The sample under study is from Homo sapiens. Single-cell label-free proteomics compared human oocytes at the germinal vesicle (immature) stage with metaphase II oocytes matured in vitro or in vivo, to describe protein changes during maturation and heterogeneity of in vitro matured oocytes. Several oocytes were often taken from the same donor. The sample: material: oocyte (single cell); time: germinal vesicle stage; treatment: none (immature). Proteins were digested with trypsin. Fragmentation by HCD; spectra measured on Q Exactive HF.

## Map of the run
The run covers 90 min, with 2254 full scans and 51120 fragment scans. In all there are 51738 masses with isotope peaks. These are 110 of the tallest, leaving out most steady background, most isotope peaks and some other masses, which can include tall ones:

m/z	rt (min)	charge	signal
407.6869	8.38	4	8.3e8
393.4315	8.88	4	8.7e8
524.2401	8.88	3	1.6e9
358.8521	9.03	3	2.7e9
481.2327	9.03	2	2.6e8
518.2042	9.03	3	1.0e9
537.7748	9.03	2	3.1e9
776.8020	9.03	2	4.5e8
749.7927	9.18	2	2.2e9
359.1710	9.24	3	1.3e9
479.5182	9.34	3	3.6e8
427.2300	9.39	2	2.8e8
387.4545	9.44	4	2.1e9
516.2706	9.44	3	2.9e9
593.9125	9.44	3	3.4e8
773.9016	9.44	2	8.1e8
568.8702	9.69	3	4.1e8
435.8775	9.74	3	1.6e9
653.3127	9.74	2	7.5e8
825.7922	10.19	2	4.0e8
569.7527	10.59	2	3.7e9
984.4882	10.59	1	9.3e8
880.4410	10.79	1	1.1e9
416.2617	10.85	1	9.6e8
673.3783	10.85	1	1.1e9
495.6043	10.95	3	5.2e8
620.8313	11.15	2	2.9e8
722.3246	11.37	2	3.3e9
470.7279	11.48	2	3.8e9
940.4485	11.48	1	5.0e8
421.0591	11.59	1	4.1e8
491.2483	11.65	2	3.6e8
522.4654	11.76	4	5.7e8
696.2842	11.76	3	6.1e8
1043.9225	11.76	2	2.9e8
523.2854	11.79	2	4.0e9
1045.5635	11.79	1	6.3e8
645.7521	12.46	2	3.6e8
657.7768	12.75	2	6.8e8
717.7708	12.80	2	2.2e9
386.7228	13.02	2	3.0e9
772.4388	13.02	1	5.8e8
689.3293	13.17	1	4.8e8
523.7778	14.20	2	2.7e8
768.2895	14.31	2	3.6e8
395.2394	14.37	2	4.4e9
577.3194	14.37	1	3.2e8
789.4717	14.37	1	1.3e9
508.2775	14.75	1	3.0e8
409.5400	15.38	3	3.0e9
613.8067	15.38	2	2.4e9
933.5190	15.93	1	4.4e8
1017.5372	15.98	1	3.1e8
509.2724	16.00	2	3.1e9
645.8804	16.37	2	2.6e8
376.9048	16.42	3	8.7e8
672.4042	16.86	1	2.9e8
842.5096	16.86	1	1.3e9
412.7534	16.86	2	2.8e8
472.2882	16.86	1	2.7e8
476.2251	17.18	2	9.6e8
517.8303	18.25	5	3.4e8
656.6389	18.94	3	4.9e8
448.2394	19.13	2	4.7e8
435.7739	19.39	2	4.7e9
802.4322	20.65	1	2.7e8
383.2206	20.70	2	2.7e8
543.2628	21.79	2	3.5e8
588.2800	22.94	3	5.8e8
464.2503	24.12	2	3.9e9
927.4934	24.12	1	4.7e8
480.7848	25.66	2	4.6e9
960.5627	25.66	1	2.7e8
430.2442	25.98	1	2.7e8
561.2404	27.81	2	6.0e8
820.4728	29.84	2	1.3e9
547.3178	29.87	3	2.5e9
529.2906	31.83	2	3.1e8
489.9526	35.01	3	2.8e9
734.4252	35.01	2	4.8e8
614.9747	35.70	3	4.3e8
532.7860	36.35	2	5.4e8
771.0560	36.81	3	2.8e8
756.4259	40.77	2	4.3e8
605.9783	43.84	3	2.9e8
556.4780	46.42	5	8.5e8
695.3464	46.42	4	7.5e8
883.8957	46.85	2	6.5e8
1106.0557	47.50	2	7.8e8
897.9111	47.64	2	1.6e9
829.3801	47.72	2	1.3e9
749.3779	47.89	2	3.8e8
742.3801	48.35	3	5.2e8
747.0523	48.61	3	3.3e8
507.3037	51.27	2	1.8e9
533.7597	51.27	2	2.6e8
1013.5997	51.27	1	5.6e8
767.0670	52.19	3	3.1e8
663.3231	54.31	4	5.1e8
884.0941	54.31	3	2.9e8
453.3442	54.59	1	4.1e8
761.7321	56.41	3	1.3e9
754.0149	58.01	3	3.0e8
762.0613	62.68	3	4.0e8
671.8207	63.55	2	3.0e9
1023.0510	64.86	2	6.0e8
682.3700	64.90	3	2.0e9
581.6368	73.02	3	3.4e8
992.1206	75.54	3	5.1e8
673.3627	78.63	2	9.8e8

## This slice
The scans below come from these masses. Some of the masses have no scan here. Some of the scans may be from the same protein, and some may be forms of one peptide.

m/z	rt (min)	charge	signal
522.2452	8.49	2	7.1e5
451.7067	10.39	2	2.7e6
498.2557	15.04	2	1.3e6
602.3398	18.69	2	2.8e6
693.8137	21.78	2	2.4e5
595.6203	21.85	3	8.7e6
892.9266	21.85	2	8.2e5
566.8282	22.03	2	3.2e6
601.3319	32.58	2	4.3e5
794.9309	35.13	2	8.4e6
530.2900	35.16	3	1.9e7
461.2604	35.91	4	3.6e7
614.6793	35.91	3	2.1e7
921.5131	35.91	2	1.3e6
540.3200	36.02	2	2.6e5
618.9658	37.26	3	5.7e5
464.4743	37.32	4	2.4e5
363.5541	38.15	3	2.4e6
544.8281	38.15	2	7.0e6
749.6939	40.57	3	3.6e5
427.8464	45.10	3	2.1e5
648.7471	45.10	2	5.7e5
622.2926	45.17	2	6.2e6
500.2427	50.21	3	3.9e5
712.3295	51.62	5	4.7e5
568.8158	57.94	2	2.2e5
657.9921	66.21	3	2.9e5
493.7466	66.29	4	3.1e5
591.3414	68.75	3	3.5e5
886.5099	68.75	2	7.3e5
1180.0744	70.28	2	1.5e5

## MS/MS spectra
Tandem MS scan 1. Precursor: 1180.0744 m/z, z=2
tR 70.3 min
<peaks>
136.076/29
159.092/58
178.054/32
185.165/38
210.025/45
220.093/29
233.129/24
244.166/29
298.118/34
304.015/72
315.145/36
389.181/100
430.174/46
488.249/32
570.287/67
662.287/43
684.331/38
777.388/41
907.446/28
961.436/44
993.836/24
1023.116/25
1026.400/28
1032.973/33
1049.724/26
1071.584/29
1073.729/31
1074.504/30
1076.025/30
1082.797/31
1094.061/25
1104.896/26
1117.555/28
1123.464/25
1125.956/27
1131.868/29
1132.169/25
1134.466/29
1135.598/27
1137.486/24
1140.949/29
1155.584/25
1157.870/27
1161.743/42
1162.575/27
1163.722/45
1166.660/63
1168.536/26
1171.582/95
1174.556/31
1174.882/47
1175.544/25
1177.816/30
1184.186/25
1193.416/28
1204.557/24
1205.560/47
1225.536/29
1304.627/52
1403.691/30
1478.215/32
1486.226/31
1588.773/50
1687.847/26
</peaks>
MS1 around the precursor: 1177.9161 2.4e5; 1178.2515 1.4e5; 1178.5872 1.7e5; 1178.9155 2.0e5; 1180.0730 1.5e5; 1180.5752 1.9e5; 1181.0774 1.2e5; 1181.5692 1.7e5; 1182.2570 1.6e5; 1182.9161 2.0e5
Marked peaks: 136.08 imm. Y, 159.09 imm. W, 244.17 y2, 298.12 b2-NH3, 315.15 b2, 430.17 b3, 570.29 y5, 684.33 y6, 961.44 y8, 1205.56 y10, 1304.63 y11, 1403.69 y12, 1588.77 y14, 1687.85 y15
Candidate: WQDLEVGQVVMLNYNPDNPK
Confidence: 99%
Source protein: E3 ubiquitin-protein ligase UHRF1 (UHRF1, Q96T88)

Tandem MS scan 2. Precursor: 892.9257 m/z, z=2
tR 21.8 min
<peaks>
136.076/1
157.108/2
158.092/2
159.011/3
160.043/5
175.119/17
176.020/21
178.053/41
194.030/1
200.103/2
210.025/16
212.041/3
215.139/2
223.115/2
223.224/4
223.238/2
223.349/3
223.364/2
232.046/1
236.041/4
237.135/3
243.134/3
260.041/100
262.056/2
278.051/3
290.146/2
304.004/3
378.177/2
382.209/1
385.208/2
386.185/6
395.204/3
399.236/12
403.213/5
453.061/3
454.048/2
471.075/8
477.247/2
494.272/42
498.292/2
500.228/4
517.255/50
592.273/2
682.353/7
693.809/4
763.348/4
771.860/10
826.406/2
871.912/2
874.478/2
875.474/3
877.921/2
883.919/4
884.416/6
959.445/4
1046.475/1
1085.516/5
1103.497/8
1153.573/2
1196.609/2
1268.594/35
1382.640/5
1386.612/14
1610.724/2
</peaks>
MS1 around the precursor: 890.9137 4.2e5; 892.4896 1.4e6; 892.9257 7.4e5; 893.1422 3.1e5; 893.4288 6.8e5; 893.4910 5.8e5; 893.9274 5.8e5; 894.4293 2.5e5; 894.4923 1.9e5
Marked peaks: 157.11 y1-H2O, 158.09 y1-NH3, 175.12 y1, 215.14 a2, 243.13 b2, 382.21 b3-NH3, 386.19 y3-NH3, 399.24 b3, 403.21 y3, 500.23 y4-NH3, 517.26 y4, 682.35 b6, 693.81 y13(2+), 763.35 y14-NH3(2+), 771.86 y14(2+), 826.41 b8, 883.92 precursor-H2O(2+), 884.42 precursor-NH3(2+), 959.45 y8, 1046.48 y9, 1103.50 y10, 1153.57 b11, 1268.59 b12, 1382.64 b13, 1386.61 y13, 1610.72 b15
Candidate: IERPGEGSPMVDNPMR
Confidence: 99%
Source protein: E3 ubiquitin-protein ligase UHRF1 (UHRF1, Q96T88)

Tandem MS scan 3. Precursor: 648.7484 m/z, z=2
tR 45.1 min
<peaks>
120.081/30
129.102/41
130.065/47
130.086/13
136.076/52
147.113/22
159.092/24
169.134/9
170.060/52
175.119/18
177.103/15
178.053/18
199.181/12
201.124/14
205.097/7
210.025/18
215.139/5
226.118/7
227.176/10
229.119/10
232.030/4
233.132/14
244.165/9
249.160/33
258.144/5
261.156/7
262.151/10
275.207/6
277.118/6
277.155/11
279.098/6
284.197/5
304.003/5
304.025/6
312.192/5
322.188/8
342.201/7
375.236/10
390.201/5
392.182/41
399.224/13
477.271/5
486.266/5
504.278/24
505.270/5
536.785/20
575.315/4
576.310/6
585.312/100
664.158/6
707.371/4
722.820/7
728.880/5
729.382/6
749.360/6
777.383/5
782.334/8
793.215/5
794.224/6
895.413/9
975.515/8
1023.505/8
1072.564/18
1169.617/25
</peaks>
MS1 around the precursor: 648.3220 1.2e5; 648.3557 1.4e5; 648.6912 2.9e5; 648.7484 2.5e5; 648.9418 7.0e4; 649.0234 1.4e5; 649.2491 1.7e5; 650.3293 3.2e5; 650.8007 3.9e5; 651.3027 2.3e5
Marked peaks: 120.08 imm. F, 136.08 imm. Y, 159.09 imm. W, 175.12 y1, 177.10 a2, 205.10 b2, 262.15 y2, 375.24 y3, 486.27 y4-H2O, 504.28 y4, 575.32 y5, 793.22 b6
Candidate: GFWYDAEISR with an iron(III) ion in place of three protons (+52.911 Da) (unlocalised)
Confidence: 75%
Source protein: E3 ubiquitin-protein ligase UHRF1 (UHRF1, Q96T88), if the peptide is right

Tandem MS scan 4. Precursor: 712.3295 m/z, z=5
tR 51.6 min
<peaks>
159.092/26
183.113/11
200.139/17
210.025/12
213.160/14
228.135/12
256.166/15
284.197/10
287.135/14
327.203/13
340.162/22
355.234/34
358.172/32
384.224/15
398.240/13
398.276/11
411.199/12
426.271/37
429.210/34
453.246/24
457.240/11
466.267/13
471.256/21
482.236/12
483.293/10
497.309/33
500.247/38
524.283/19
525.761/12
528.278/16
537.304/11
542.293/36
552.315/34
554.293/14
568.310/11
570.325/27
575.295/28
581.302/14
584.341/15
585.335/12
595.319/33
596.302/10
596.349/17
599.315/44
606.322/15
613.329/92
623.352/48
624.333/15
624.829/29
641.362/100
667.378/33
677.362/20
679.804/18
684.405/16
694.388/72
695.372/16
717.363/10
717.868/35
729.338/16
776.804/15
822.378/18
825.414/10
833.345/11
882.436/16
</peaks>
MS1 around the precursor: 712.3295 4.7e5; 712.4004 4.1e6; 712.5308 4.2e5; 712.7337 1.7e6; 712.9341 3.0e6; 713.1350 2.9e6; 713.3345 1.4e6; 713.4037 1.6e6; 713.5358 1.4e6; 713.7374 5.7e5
Marked peaks: 228.14 y5(2+), 398.24 y4, 537.30 b5-NH3, 552.32 y6, 822.38 y17(2+)
Candidate: QLVNVAERTC(cam)C(cam)C(cam)LFC(cam)KC(cam)IGGDGTMGDPGPPGK with an M+3 precursor
Confidence: 55%
Source protein: Collagen alpha-6(VI) chain (COL6A6, A6NMZ7), if the peptide is right

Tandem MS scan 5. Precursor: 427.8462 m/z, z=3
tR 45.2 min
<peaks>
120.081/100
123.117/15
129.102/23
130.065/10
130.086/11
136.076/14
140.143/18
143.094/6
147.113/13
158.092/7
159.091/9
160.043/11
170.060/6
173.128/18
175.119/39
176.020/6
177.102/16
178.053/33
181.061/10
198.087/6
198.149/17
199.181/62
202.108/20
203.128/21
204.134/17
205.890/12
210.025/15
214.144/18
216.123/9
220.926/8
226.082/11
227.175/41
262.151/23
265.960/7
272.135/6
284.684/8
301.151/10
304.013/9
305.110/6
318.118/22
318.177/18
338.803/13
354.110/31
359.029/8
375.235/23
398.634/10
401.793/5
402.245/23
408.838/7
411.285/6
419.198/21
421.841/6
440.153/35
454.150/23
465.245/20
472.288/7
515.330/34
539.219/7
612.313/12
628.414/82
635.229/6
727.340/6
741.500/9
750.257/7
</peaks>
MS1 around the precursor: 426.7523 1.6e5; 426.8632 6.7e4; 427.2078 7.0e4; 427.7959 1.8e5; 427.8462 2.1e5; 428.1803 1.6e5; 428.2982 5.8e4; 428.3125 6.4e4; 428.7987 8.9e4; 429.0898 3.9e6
Marked peaks: 120.08 imm. F, 136.08 imm. Y, 158.09 y1-NH3, 159.09 imm. W, 175.12 y1, 177.10 a2, 262.15 y2, 375.24 y3, 408.84 y9(3+), 421.84 precursor-H2O(3+), 539.22 y8(2+)
Candidate: GFWYDAEISR with a calcium ion in place of two protons (+37.947 Da) (unlocalised)
Confidence: 40%
Source protein: E3 ubiquitin-protein ligase UHRF1 (UHRF1, Q96T88), if the peptide is right

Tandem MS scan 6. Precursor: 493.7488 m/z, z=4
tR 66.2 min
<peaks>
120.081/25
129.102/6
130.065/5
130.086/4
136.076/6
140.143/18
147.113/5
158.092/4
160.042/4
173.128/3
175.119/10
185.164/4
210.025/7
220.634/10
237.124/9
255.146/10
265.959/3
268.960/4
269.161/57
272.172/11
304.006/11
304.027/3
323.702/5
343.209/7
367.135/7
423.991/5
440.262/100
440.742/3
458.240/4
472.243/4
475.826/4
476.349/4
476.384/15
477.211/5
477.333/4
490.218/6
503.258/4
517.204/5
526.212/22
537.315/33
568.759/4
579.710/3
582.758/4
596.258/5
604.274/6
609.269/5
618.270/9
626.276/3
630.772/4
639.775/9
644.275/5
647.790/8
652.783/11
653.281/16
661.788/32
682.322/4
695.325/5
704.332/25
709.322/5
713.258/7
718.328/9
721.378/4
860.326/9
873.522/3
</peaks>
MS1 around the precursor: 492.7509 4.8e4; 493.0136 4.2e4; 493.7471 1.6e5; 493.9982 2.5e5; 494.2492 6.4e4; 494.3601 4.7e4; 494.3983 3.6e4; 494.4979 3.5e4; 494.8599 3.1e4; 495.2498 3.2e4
Marked peaks: 120.08 imm. F, 158.09 y1-NH3, 175.12 y1, 220.63 y4(2+), 255.15 y2-NH3, 269.16 y5(2+), 272.17 y2, 343.21 y3, 367.14 b3, 440.26 y4, 526.21 b9(2+), 537.32 y5, 582.76 b10(2+), 652.78 b12-H2O(2+), 653.28 b12-NH3(2+), 661.79 b12(2+), 718.33 b13(2+)
Candidate: DNHLLGTFDLTGIPPAPR and a potassium ion in place of a proton (+37.956 Da), position not fixed by the fragments
Confidence: 90%
Source protein: Endoplasmic reticulum chaperone BiP (HSPA5, P11021)

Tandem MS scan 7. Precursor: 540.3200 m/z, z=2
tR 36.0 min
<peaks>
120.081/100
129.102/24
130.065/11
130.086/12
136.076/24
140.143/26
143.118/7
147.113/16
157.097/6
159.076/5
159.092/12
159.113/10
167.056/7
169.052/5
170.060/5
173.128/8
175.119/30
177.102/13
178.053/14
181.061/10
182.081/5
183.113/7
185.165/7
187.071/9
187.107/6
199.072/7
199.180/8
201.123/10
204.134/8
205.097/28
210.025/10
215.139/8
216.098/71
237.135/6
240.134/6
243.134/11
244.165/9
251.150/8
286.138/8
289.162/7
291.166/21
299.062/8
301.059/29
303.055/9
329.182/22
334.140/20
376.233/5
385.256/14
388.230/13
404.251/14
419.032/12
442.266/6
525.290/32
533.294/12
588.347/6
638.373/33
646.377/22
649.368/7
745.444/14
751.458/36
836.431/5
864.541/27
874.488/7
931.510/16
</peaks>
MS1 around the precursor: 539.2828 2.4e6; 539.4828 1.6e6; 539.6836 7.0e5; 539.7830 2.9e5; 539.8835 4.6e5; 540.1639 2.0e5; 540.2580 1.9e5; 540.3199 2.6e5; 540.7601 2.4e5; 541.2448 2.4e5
Marked peaks: 175.12 y1, 199.07 b2-NH3, 216.10 b2, 289.16 y2, 329.18 b3, 376.23 y6(2+), 388.23 y3, 442.27 b4, 525.29 y4, 638.37 y5, 751.46 y6, 864.54 y7
Candidate: SQILIHVNR
Confidence: 99%
Source protein: KH domain-containing protein 3 (KHDC3L, Q587J8)

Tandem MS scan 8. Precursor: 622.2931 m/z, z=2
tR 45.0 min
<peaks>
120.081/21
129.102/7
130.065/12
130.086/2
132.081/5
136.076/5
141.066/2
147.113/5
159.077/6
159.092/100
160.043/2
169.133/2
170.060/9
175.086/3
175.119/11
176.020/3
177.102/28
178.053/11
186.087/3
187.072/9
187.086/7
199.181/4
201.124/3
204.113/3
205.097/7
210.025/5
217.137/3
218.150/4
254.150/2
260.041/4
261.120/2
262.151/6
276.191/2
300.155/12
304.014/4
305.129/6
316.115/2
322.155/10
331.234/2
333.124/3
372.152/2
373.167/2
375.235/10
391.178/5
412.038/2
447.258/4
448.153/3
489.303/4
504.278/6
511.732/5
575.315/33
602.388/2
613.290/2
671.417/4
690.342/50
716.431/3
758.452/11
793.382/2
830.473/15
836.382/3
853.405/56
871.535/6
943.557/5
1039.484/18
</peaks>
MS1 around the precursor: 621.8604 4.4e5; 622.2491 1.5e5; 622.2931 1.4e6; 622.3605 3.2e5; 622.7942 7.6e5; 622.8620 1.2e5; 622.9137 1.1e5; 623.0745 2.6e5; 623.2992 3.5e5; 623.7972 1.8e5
Marked peaks: 120.08 imm. F, 136.08 imm. Y, 159.09 imm. W, 175.12 y1, 177.10 a2, 187.09 b2-H2O, 201.12 int(IS), 205.10 b2, 262.15 y2, 316.12 int(DAE), 373.17 b3-H2O, 375.24 y3, 391.18 b3, 504.28 y4, 511.73 y8-NH3(2+), 575.32 y5, 613.29 precursor-H2O(2+), 690.34 y6, 836.38 y7-NH3, 853.41 y7, 1039.48 y8
Candidate: GFWYDAEISR
Confidence: 99%
Source protein: E3 ubiquitin-protein ligase UHRF1 (UHRF1, Q96T88)
Likely interfering peptide: ADLINNLGTIAK/2 at m/z 621.86, with 147.11 y1, 187.07 b2, 218.15 y2, 300.16 b3, 331.23 y3, 489.30 y5, 602.39 y6, 716.43 y7, 830.47 y8, 943.56 y9

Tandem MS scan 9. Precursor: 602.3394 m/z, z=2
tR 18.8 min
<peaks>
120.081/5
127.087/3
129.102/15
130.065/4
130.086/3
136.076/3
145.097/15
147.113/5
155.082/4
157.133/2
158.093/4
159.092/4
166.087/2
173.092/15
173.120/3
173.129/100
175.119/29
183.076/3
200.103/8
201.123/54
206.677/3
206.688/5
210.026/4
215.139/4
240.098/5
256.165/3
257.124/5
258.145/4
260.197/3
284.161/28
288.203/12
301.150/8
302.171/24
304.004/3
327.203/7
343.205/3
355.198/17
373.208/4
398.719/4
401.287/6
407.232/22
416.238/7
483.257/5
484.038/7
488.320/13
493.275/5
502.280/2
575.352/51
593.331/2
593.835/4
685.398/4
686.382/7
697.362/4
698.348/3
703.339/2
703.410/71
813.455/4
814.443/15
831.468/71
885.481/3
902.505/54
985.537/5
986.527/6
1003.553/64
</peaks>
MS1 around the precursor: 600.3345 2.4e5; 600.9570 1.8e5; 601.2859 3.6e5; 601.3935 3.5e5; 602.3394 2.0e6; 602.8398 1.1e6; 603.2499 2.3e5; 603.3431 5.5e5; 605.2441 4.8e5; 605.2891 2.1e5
Marked peaks: 145.10 int(TA-CO), 155.08 int(TA-H2O), 158.09 y1-NH3, 173.09 int(TA), 173.13 a2, 175.12 y1, 200.10 int(AQ), 201.12 b2, 215.14 int(LT), 257.12 int(QQ), 284.16 b3-H2O, 288.20 y2, 301.15 int(TAQ), 302.17 b3, 343.21 y6-H2O(2+), 355.20 b4-H2O, 373.21 b4, 401.29 y3, 407.23 y7-H2O(2+), 416.24 y7(2+), 483.26 b5-H2O, 488.32 y4, 493.28 y9-H2O(2+), 502.28 y9(2+), 575.35 y5, 593.33 precursor-H2O(2+), 685.40 y6-H2O, 686.38 y6-NH3, 698.35 b7-H2O, 703.41 y6, 813.46 y7-H2O, 814.44 y7-NH3, 831.47 y7, 885.48 y8-NH3, 902.51 y8, 985.54 y9-H2O, 986.53 y9-NH3, 1003.55 y9
Candidate: SLTAQQSSLIR
Confidence: 99%
Source protein: E3 ubiquitin-protein ligase UHRF1 (UHRF1, Q96T88)

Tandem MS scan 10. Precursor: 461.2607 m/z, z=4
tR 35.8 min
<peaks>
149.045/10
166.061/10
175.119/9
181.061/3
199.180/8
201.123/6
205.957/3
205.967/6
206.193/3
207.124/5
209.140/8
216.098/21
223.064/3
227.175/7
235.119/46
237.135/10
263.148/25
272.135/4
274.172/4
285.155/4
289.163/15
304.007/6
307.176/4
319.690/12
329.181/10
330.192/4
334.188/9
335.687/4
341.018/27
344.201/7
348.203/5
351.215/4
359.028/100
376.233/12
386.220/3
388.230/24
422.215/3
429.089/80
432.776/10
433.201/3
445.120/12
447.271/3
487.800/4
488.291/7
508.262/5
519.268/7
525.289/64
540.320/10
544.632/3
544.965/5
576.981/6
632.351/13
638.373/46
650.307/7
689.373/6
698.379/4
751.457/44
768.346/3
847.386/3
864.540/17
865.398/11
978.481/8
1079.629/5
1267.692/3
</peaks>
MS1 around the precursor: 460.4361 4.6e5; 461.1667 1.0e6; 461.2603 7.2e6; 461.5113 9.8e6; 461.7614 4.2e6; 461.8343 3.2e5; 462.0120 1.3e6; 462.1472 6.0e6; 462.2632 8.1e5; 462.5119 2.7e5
Against scan 7, this peptide measures about 762.39 Da heavier. The peaks in common include that scan's y1, y2, y3, y4, y5, y6, y6(2+) and y7. Moved by the same mass: that scan's b2 to 978.48 (b9 here).
Marked peaks: 175.12 y1, 199.18 int(IL-CO), 207.12 int(PH-CO), 209.14 int(HV-CO), 216.10 int(SQ), 227.18 int(IL), 235.12 int(PH), 237.14 int(HV), 263.15 y4(2+), 272.14 y2-NH3, 285.16 int(VQG), 289.16 y2, 319.69 y5(2+), 329.18 int(SQI), 330.19 b3-H2O, 334.19 int(PHV), 348.20 b3, 376.23 y6(2+), 388.23 y3, 422.22 int(HVQG), 432.78 y7(2+), 447.27 b4, 488.29 y8-NH3(2+), 508.26 y4-NH3, 519.27 int(PHVQG), 525.29 y4, 540.32 y9(2+), 544.63 y14(3+), 544.97 y14(3+) M+1, 576.98 y15(3+), 632.35 b6, 638.37 y5, 650.31 int(PHVQGM), 689.37 y12-H2O(2+), 698.38 y12(2+), 751.46 y6, 864.54 y7, 978.48 b9, 1079.63 y9, 1267.69 y11
Candidate: IPHVQGMSQILIHVNR
Confidence: 99%
Source protein: KH domain-containing protein 3 (KHDC3L, Q587J8)

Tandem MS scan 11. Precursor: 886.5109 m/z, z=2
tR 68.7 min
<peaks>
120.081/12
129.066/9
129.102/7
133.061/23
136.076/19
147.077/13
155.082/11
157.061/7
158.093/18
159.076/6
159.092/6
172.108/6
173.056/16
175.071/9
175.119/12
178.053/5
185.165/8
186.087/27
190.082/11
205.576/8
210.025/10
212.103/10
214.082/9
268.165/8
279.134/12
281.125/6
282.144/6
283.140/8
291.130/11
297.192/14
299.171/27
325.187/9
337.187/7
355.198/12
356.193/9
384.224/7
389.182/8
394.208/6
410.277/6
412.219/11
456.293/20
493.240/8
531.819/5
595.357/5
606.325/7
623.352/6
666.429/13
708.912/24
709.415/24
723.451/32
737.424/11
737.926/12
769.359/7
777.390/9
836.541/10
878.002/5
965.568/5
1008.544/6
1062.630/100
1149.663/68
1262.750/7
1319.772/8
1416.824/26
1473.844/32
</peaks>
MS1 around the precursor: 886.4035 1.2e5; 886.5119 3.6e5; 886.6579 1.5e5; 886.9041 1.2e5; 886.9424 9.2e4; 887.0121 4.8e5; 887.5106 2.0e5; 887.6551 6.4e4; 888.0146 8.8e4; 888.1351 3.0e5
Marked peaks: 155.08 int(GP), 158.09 a2, 175.12 y1, 186.09 b2, 212.10 int(GPG), 268.17 int(LGP), 282.14 b3-NH3, 299.17 b3, 325.19 int(LGPG), 355.20 int(PGLS), 356.19 b4, 456.29 y4, 493.24 b6-NH3, 531.82 y10(2+), 595.36 a7, 606.33 b7-NH3, 623.35 b7, 666.43 y6, 708.91 y14(2+), 709.42 y14(2+) M+1, 723.45 y7, 737.42 y15(2+), 737.93 y15(2+) M+1, 836.54 y8, 878.00 precursor-NH3(2+), 1062.63 y10, 1149.66 y11, 1262.75 y12, 1319.77 y13, 1416.82 y14, 1473.84 y15
Candidate: NALGPGLSPELGPLPALR
Confidence: 99%
Source protein: Leucine-rich repeat-containing protein 47 (LRRC47, Q8N1G4)

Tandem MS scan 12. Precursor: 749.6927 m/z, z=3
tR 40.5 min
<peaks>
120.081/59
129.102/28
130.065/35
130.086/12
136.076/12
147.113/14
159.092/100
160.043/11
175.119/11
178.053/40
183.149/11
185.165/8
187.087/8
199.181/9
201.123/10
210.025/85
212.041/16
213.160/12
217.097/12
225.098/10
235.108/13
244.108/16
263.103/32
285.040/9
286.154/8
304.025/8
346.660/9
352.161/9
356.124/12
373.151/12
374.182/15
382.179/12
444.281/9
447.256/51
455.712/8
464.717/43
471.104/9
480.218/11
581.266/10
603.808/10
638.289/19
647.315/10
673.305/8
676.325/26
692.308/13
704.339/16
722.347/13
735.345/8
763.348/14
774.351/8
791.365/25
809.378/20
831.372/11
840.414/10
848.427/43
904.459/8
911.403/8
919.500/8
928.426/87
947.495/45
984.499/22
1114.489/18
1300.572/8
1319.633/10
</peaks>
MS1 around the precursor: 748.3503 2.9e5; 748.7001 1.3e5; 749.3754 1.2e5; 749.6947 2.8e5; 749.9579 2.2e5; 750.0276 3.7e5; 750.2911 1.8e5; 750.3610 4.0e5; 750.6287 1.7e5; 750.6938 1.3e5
Marked peaks: 120.08 imm. F, 159.09 imm. W, 185.17 int(IV-CO), 213.16 int(IV), 244.11 int(WG), 286.15 int(VW), 352.16 b3, 373.15 int(WGE), 374.18 y3, 455.71 y9-H2O(2+), 464.72 y9(2+), 480.22 b4, 581.27 b5, 638.29 b6, 673.31 y6, 735.35 b7, 774.35 y7, 831.37 y8, 848.43 b8, 911.40 y9-NH3, 919.50 a9, 928.43 y9, 947.50 b9, 1114.49 y11, 1300.57 y12, 1319.63 b12
Candidate: VDHQTGPIVWGEPGTNGQHAF
Confidence: 99%
Source protein: Glucose-6-phosphate isomerase (GPI, P06744)

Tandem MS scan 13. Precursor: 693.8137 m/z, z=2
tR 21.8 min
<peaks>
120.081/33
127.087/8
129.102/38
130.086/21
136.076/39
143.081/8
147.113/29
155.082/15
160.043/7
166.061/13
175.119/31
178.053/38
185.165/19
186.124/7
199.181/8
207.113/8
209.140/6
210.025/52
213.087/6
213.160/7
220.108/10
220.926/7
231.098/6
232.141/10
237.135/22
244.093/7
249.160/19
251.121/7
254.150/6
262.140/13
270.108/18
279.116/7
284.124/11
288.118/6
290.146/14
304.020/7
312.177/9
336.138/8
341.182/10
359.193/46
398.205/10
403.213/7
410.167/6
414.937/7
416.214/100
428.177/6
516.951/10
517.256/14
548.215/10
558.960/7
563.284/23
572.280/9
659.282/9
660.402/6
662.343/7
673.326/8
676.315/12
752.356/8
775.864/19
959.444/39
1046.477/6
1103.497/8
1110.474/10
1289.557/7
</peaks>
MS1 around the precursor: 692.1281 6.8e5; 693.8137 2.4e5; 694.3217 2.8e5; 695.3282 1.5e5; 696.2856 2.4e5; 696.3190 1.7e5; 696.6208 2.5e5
Relative to scan 2, this peptide measures about 398.22 Da lighter. The peaks in common include that scan's y1, y3, y4, y8, y9 and y10. Shifted by that mass: scan 2's b6 to 284.12 (b3 here), b8 to 428.18 (b5 here).
Marked peaks: 127.09 a2, 155.08 b2, 175.12 y1, 284.12 b3, 403.21 y3, 410.17 b5-H2O, 428.18 b5, 517.26 y4, 959.44 y8, 1046.48 y9, 1103.50 y10, 1289.56 y12
Candidate: PGEGSPMVDNPMR
Confidence: 99%
Source protein: E3 ubiquitin-protein ligase UHRF1 (UHRF1, Q96T88)

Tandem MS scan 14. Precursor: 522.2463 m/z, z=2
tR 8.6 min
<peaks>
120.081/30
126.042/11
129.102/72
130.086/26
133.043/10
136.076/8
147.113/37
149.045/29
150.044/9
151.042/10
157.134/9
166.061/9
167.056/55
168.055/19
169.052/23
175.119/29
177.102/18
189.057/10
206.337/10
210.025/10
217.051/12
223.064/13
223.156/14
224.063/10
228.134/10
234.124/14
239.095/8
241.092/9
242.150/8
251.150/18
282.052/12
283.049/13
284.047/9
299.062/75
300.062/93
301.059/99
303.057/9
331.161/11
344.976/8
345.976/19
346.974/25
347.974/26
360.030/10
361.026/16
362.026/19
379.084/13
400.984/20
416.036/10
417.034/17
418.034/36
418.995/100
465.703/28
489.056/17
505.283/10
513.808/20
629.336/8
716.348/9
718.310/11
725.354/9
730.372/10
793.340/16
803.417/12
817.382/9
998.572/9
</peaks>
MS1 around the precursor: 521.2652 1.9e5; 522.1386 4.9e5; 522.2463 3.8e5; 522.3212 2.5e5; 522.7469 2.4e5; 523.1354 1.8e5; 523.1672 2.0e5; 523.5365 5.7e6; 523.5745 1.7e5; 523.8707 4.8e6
Marked peaks: 129.10 y1-H2O, 130.09 y1-NH3, 133.04 imm. C(cam), 147.11 y1, 223.16 a2, 251.15 b2, 465.70 y7(2+), 793.34 y6
Candidate: LHEDLC(cam)EK
Confidence: 90%
Source protein: Leucine-rich repeat-containing protein 47 (LRRC47, Q8N1G4)

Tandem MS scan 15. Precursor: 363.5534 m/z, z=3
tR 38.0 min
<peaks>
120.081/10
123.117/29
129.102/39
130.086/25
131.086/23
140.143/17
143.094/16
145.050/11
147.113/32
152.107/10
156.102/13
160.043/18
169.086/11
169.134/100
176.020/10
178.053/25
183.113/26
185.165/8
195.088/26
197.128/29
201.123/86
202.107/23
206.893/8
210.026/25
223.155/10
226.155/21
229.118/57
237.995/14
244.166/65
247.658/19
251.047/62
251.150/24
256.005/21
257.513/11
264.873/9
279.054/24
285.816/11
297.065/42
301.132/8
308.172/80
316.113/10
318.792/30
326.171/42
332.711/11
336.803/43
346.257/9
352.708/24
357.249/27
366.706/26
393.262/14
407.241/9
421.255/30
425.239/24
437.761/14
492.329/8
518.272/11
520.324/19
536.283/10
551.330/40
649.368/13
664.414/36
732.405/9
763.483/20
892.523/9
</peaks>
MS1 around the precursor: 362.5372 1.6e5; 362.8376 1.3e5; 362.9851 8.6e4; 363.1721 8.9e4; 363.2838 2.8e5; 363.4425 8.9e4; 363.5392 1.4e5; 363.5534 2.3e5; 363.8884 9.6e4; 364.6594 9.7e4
Marked peaks: 129.10 y1-H2O, 130.09 y1-NH3, 147.11 y1, 169.13 a2, 197.13 b2, 226.16 y2-H2O, 244.17 y2, 247.66 y4(2+), 308.17 int(LGH), 326.17 b3, 332.71 y6(2+), 357.25 y3, 366.71 b7(2+), 407.24 int(VLGH), 421.26 int(LGHL), 425.24 b4, 437.76 y8-H2O(2+), 551.33 y5, 664.41 y6, 732.41 b7, 763.48 y7, 892.52 y8
Candidate: PVEVLGHLPK
Confidence: 99%
Source protein: KH domain-containing protein 3 (KHDC3L, Q587J8)

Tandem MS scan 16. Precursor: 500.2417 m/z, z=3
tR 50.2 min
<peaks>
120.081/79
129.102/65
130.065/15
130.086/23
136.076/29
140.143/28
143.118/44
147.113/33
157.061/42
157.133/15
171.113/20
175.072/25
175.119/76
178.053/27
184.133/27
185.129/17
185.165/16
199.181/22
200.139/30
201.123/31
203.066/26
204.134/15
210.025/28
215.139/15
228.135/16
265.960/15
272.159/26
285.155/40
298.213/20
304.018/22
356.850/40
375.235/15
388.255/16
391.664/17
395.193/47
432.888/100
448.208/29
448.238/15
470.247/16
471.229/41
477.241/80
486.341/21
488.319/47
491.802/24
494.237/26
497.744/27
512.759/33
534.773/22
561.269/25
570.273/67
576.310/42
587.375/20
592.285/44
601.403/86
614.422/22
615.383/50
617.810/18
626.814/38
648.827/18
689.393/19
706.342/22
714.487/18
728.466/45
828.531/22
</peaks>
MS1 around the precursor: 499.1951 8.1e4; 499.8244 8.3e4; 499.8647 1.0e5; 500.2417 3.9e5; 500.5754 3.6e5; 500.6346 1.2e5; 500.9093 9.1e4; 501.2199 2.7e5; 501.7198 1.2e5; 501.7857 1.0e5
Marked peaks: 175.07 a2, 175.12 y1, 203.07 b2, 395.19 y11(3+), 432.89 y12(3+), 471.23 y13(3+), 477.24 y5, 494.24 precursor-H2O(3+), 534.77 y10(2+), 576.31 y6, 592.29 y11(2+), 648.83 y12(2+), 689.39 y7, 706.34 y13(2+)
Candidate: SDIDEIVLVGGSTR plus a calcium ion in place of two protons (+37.947 Da), site not determined
Confidence: 90%
Source protein: Endoplasmic reticulum chaperone BiP (HSPA5, P11021)

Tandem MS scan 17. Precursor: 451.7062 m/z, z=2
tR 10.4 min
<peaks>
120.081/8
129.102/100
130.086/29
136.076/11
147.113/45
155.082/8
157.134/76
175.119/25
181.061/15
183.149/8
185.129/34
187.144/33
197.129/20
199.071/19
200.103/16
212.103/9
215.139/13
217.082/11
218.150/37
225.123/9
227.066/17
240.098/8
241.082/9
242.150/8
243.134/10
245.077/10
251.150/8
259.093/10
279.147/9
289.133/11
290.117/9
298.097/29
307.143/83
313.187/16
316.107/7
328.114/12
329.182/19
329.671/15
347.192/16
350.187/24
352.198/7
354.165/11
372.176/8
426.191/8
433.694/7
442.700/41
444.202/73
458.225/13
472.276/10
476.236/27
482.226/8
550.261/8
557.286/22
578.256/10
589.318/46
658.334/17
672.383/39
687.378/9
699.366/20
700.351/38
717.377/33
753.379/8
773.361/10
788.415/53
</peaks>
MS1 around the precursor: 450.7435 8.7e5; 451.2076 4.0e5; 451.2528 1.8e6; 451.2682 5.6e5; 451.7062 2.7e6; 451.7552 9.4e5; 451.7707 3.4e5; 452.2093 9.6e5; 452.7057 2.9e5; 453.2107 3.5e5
Marked peaks: 129.10 y1-H2O, 130.09 y1-NH3, 147.11 y1, 241.08 b2-H2O, 259.09 b2, 279.15 y4(2+), 289.13 y2-H2O, 290.12 y2-NH3, 307.14 y2, 328.11 b3-H2O, 426.19 y3-H2O, 442.70 precursor-H2O(2+), 444.20 y3, 557.29 y4, 578.26 b5-H2O, 773.36 y6
Candidate: EESIHC(cam)K
Confidence: 99%
Source protein: Large ribosomal subunit protein mL43 (MRPL43, Q8N983)
Likely interfering peptide: LAQLEEAK/2 at m/z 451.25, with 185.13 b2, 218.15 y2, 313.19 b3, 347.19 y3, 476.24 y4, 589.32 y5, 717.38 y6, 788.42 y7

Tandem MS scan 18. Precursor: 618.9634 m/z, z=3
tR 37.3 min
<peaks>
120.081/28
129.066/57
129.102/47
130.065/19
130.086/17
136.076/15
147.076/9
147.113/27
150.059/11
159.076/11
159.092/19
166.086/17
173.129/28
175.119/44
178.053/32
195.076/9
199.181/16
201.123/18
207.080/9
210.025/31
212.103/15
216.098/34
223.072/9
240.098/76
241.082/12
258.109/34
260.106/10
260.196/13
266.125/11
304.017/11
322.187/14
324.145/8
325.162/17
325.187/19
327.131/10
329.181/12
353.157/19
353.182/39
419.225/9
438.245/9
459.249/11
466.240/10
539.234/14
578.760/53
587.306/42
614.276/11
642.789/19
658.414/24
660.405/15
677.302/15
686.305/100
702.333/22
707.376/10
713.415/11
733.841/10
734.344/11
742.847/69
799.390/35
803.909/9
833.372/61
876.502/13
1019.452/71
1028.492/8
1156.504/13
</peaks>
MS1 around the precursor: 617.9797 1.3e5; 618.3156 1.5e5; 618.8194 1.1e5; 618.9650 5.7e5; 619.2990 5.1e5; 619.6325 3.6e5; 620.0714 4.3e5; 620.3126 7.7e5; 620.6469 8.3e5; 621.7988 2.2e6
Marked peaks: 120.08 imm. F, 129.07 int(GA), 159.09 imm. W, 173.13 int(LS-CO), 175.12 y1, 201.12 int(LS), 216.10 int(SGA), 240.10 b2-H2O, 241.08 b2-NH3, 258.11 b2, 266.13 int(QH), 322.19 y2, 324.15 int(HW), 329.18 int(LSGA), 353.16 int(SGAH), 353.18 b3-H2O, 459.25 y3, 578.76 y8(2+), 587.31 y4, 614.28 y9(2+), 642.79 y10(2+), 677.30 y11-H2O(2+), 686.31 y11(2+), 702.33 y5, 733.84 y12-H2O(2+), 734.34 y12-H2O(2+) M+1, 742.85 y12(2+), 799.39 y13(2+), 833.37 y6, 1019.45 y7, 1156.50 y8
Candidate: EQLLSGAHWMDQHFR
Confidence: 99%
Source protein: Glucose-6-phosphate isomerase (GPI, P06744)

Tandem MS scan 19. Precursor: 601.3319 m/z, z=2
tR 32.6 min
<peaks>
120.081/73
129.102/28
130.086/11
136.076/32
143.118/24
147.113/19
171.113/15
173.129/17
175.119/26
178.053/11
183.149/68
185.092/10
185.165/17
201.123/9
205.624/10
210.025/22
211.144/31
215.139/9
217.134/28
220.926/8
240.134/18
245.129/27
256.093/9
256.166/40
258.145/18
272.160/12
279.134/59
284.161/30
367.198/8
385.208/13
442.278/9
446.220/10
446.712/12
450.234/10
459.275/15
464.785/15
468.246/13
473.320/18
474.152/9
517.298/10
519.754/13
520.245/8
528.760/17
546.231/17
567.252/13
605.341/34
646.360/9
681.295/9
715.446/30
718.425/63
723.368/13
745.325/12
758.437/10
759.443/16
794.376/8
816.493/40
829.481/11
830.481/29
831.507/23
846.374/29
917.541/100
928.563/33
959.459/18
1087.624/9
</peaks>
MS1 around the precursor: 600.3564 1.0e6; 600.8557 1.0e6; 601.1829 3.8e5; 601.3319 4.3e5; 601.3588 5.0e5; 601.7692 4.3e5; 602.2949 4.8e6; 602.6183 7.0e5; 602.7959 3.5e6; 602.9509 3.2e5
Marked peaks: 129.10 y1-H2O, 130.09 y1-NH3, 147.11 y1, 201.12 y2-NH3, 256.09 b3-H2O, 464.79 y9(2+), 473.32 y4, 831.51 y8, 928.56 y9
Candidate: ASDPASSLRVAK
Confidence: 90%
Source protein: RalBP1-associated Eps domain-containing protein 1 (REPS1, Q96D71)

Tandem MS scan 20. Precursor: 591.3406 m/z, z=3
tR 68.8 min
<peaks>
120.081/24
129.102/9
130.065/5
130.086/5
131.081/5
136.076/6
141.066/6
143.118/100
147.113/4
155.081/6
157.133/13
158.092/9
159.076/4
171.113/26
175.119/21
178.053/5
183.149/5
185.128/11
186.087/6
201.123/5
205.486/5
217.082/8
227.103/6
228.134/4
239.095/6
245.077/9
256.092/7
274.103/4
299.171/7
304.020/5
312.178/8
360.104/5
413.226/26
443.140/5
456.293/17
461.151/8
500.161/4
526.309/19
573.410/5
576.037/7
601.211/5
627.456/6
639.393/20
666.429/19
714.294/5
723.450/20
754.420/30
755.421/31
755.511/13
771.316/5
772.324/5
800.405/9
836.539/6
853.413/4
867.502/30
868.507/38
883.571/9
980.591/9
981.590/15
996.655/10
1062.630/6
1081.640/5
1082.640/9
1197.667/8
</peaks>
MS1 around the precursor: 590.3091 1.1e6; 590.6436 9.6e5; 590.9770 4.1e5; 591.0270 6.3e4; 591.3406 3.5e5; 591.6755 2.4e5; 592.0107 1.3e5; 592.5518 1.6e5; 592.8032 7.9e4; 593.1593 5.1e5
Same neutral mass as scan 11, at another charge and at about the same time. Shared peaks include scan 11's b2, b3, y1, y4, y6, y7, y8 and y10.
Marked peaks: 158.09 a2, 175.12 y1, 186.09 b2, 299.17 b3, 456.29 y4, 666.43 y6, 723.45 y7, 836.54 y8, 1062.63 y10
Candidate: NALGPGLSPELGPLPALR
Confidence: 90%
Source protein: Leucine-rich repeat-containing protein 47 (LRRC47, Q8N1G4)
Likely interfering peptide: GLGTDEDTIIDIITHR/3 at m/z 590.31, with 171.11 b2, 228.13 b3, 312.18 y2, 413.23 y3, 526.31 y4, 639.39 y5, 754.42 y6, 867.50 y7, 980.59 y8, 1081.64 y9

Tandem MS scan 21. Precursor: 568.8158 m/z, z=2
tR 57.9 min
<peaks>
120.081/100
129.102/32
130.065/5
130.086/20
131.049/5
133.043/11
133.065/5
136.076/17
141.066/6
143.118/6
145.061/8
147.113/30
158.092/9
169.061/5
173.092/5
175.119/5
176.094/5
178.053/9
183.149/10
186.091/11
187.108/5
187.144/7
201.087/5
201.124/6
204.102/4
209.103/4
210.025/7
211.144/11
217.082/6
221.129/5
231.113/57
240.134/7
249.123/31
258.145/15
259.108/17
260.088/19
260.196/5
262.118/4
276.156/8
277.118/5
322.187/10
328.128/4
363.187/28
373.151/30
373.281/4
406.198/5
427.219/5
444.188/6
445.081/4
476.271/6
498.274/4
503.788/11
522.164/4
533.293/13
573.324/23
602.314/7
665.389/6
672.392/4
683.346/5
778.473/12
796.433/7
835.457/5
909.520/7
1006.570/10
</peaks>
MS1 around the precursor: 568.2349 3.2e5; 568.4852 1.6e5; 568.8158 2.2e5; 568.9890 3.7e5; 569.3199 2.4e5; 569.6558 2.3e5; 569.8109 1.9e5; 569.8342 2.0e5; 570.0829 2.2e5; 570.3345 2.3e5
Marked peaks: 129.10 y1-H2O, 130.09 y1-NH3, 136.08 imm. Y, 145.06 b2, 147.11 y1, 260.09 b3, 260.20 y2, 373.28 y3, 665.39 y5, 778.47 y6
Candidate: SGDVIEYLLK
Confidence: 99%
Source protein: Valine--tRNA ligase, mitochondrial (VARS2, Q5ST30)

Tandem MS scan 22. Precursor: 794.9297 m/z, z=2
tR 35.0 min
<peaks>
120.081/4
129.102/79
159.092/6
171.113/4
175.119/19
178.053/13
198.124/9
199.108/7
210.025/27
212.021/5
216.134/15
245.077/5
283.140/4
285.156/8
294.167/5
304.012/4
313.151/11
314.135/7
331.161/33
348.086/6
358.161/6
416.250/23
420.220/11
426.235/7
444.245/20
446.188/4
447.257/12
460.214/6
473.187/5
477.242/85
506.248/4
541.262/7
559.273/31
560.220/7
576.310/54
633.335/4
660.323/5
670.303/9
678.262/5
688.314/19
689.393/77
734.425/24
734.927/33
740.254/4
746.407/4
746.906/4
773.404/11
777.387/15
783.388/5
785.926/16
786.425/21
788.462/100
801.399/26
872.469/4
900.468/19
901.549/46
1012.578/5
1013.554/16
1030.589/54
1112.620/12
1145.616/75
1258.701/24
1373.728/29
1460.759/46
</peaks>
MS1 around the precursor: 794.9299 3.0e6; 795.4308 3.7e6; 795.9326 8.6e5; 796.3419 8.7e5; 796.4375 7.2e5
Relative to scan 16, this peptide measures about 90.14 Da heavier. The peaks in common include that scan's y1, y5, y6 and y7.
Marked peaks: 175.12 y1, 198.12 b2-H2O, 199.11 b2-NH3, 216.13 b2, 245.08 int(DE), 313.15 b3-H2O, 314.14 b3-NH3, 331.16 b3, 358.16 int(IDE), 416.25 a4, 420.22 y4, 426.24 b4-H2O, 444.25 b4, 460.21 y5-NH3, 473.19 int(DIDE), 477.24 y5, 541.26 b5-H2O, 559.27 b5, 576.31 y6, 660.32 a6, 670.30 b6-H2O, 688.31 b6, 689.39 y7, 773.40 a7, 783.39 b7-H2O, 785.93 precursor-H2O(2+), 786.43 precursor-NH3(2+), 788.46 y8, 801.40 b7, 872.47 a8, 900.47 b8, 901.55 y9, 1012.58 y10-H2O, 1013.55 b9, 1030.59 y10, 1112.62 b10, 1145.62 y11, 1258.70 y12, 1373.73 y13, 1460.76 y14
Candidate: KSDIDEIVLVGGSTR
Confidence: 99%
Source protein: Endoplasmic reticulum chaperone BiP (HSPA5, P11021)

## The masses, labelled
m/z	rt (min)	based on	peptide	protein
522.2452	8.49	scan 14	LHEDLC(cam)EK	LRRC47
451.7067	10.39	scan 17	EESIHC(cam)K	MRPL43
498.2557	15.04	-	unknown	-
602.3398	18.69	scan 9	SLTAQQSSLIR	UHRF1
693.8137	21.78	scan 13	PGEGSPMVDNPMR	UHRF1
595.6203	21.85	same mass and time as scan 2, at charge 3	IERPGEGSPMVDNPMR	UHRF1
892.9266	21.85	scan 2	IERPGEGSPMVDNPMR	UHRF1
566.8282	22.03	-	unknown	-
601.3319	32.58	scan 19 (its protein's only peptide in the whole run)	ASDPASSLRVAK	REPS1 (rests on one peptide)
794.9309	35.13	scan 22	KSDIDEIVLVGGSTR	HSPA5
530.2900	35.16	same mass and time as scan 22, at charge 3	KSDIDEIVLVGGSTR	HSPA5
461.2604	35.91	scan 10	IPHVQGMSQILIHVNR	KHDC3L
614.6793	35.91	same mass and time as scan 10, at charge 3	IPHVQGMSQILIHVNR	KHDC3L
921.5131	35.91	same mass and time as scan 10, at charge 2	IPHVQGMSQILIHVNR	KHDC3L
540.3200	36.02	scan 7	SQILIHVNR	KHDC3L
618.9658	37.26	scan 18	EQLLSGAHWMDQHFR	GPI
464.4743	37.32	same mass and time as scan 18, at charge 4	EQLLSGAHWMDQHFR	GPI
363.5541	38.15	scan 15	PVEVLGHLPK	KHDC3L
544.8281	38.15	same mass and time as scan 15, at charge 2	PVEVLGHLPK	KHDC3L
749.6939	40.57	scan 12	VDHQTGPIVWGEPGTNGQHAF	GPI
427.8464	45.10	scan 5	GFWYDAEISR, carrying a calcium ion in place of two protons (+37.947 Da) at an undetermined site (only a guess)	UHRF1, if the peptide is right
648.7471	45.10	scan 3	GFWYDAEISR, carrying an iron(III) ion in place of three protons (+52.911 Da) at an undetermined site (uncertain)	UHRF1, if the peptide is right
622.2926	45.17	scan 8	GFWYDAEISR	UHRF1
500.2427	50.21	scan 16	SDIDEIVLVGGSTR + a calcium ion in place of two protons (+37.947 Da) (site open)	HSPA5
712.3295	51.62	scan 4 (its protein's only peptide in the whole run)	QLVNVAERTC(cam)C(cam)C(cam)LFC(cam)KC(cam)IGGDGTMGDPGPPGK with an M+3 precursor (uncertain)	COL6A6, if the peptide is right (rests on one peptide)
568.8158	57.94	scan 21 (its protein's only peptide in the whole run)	SGDVIEYLLK	VARS2 (rests on one peptide)
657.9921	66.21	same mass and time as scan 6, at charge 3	DNHLLGTFDLTGIPPAPR and a potassium ion in place of a proton (+37.956 Da), position not fixed by the fragments	HSPA5
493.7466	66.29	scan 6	DNHLLGTFDLTGIPPAPR with a potassium ion in place of a proton (+37.956 Da); the site is not settled	HSPA5
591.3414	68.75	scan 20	NALGPGLSPELGPLPALR	LRRC47
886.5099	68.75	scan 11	NALGPGLSPELGPLPALR	LRRC47
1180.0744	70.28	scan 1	WQDLEVGQVVMLNYNPDNPK	UHRF1

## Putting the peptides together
- Scans 1, 2, 8, 9 and 13: 5 peptides of E3 ubiquitin-protein ligase UHRF1 (UHRF1, Q96T88). These scans cover residues 214-233, 236-245, 280-295 and 675-685 of its 793 residues. Scans 3 and 5 may belong here too.
- Scans 6, 16 and 22: 3 peptides of Endoplasmic reticulum chaperone BiP (HSPA5, P11021). These scans cover residues 353-367 and 475-492 of its 654 residues.
- Scans 7, 10 and 15: 3 peptides of KH domain-containing protein 3 (KHDC3L, Q587J8). These scans cover residues 20-29 and 63-78 of its 217 residues.
- Scans 11, 14 and 20: 2 peptides of Leucine-rich repeat-containing protein 47 (LRRC47, Q8N1G4). These scans cover residues 85-102 and 362-369 of its 583 residues.
- Scans 12 and 18: 2 peptides of Glucose-6-phosphate isomerase (GPI, P06744). These scans cover residues 294-308 and 371-391 of its 558 residues.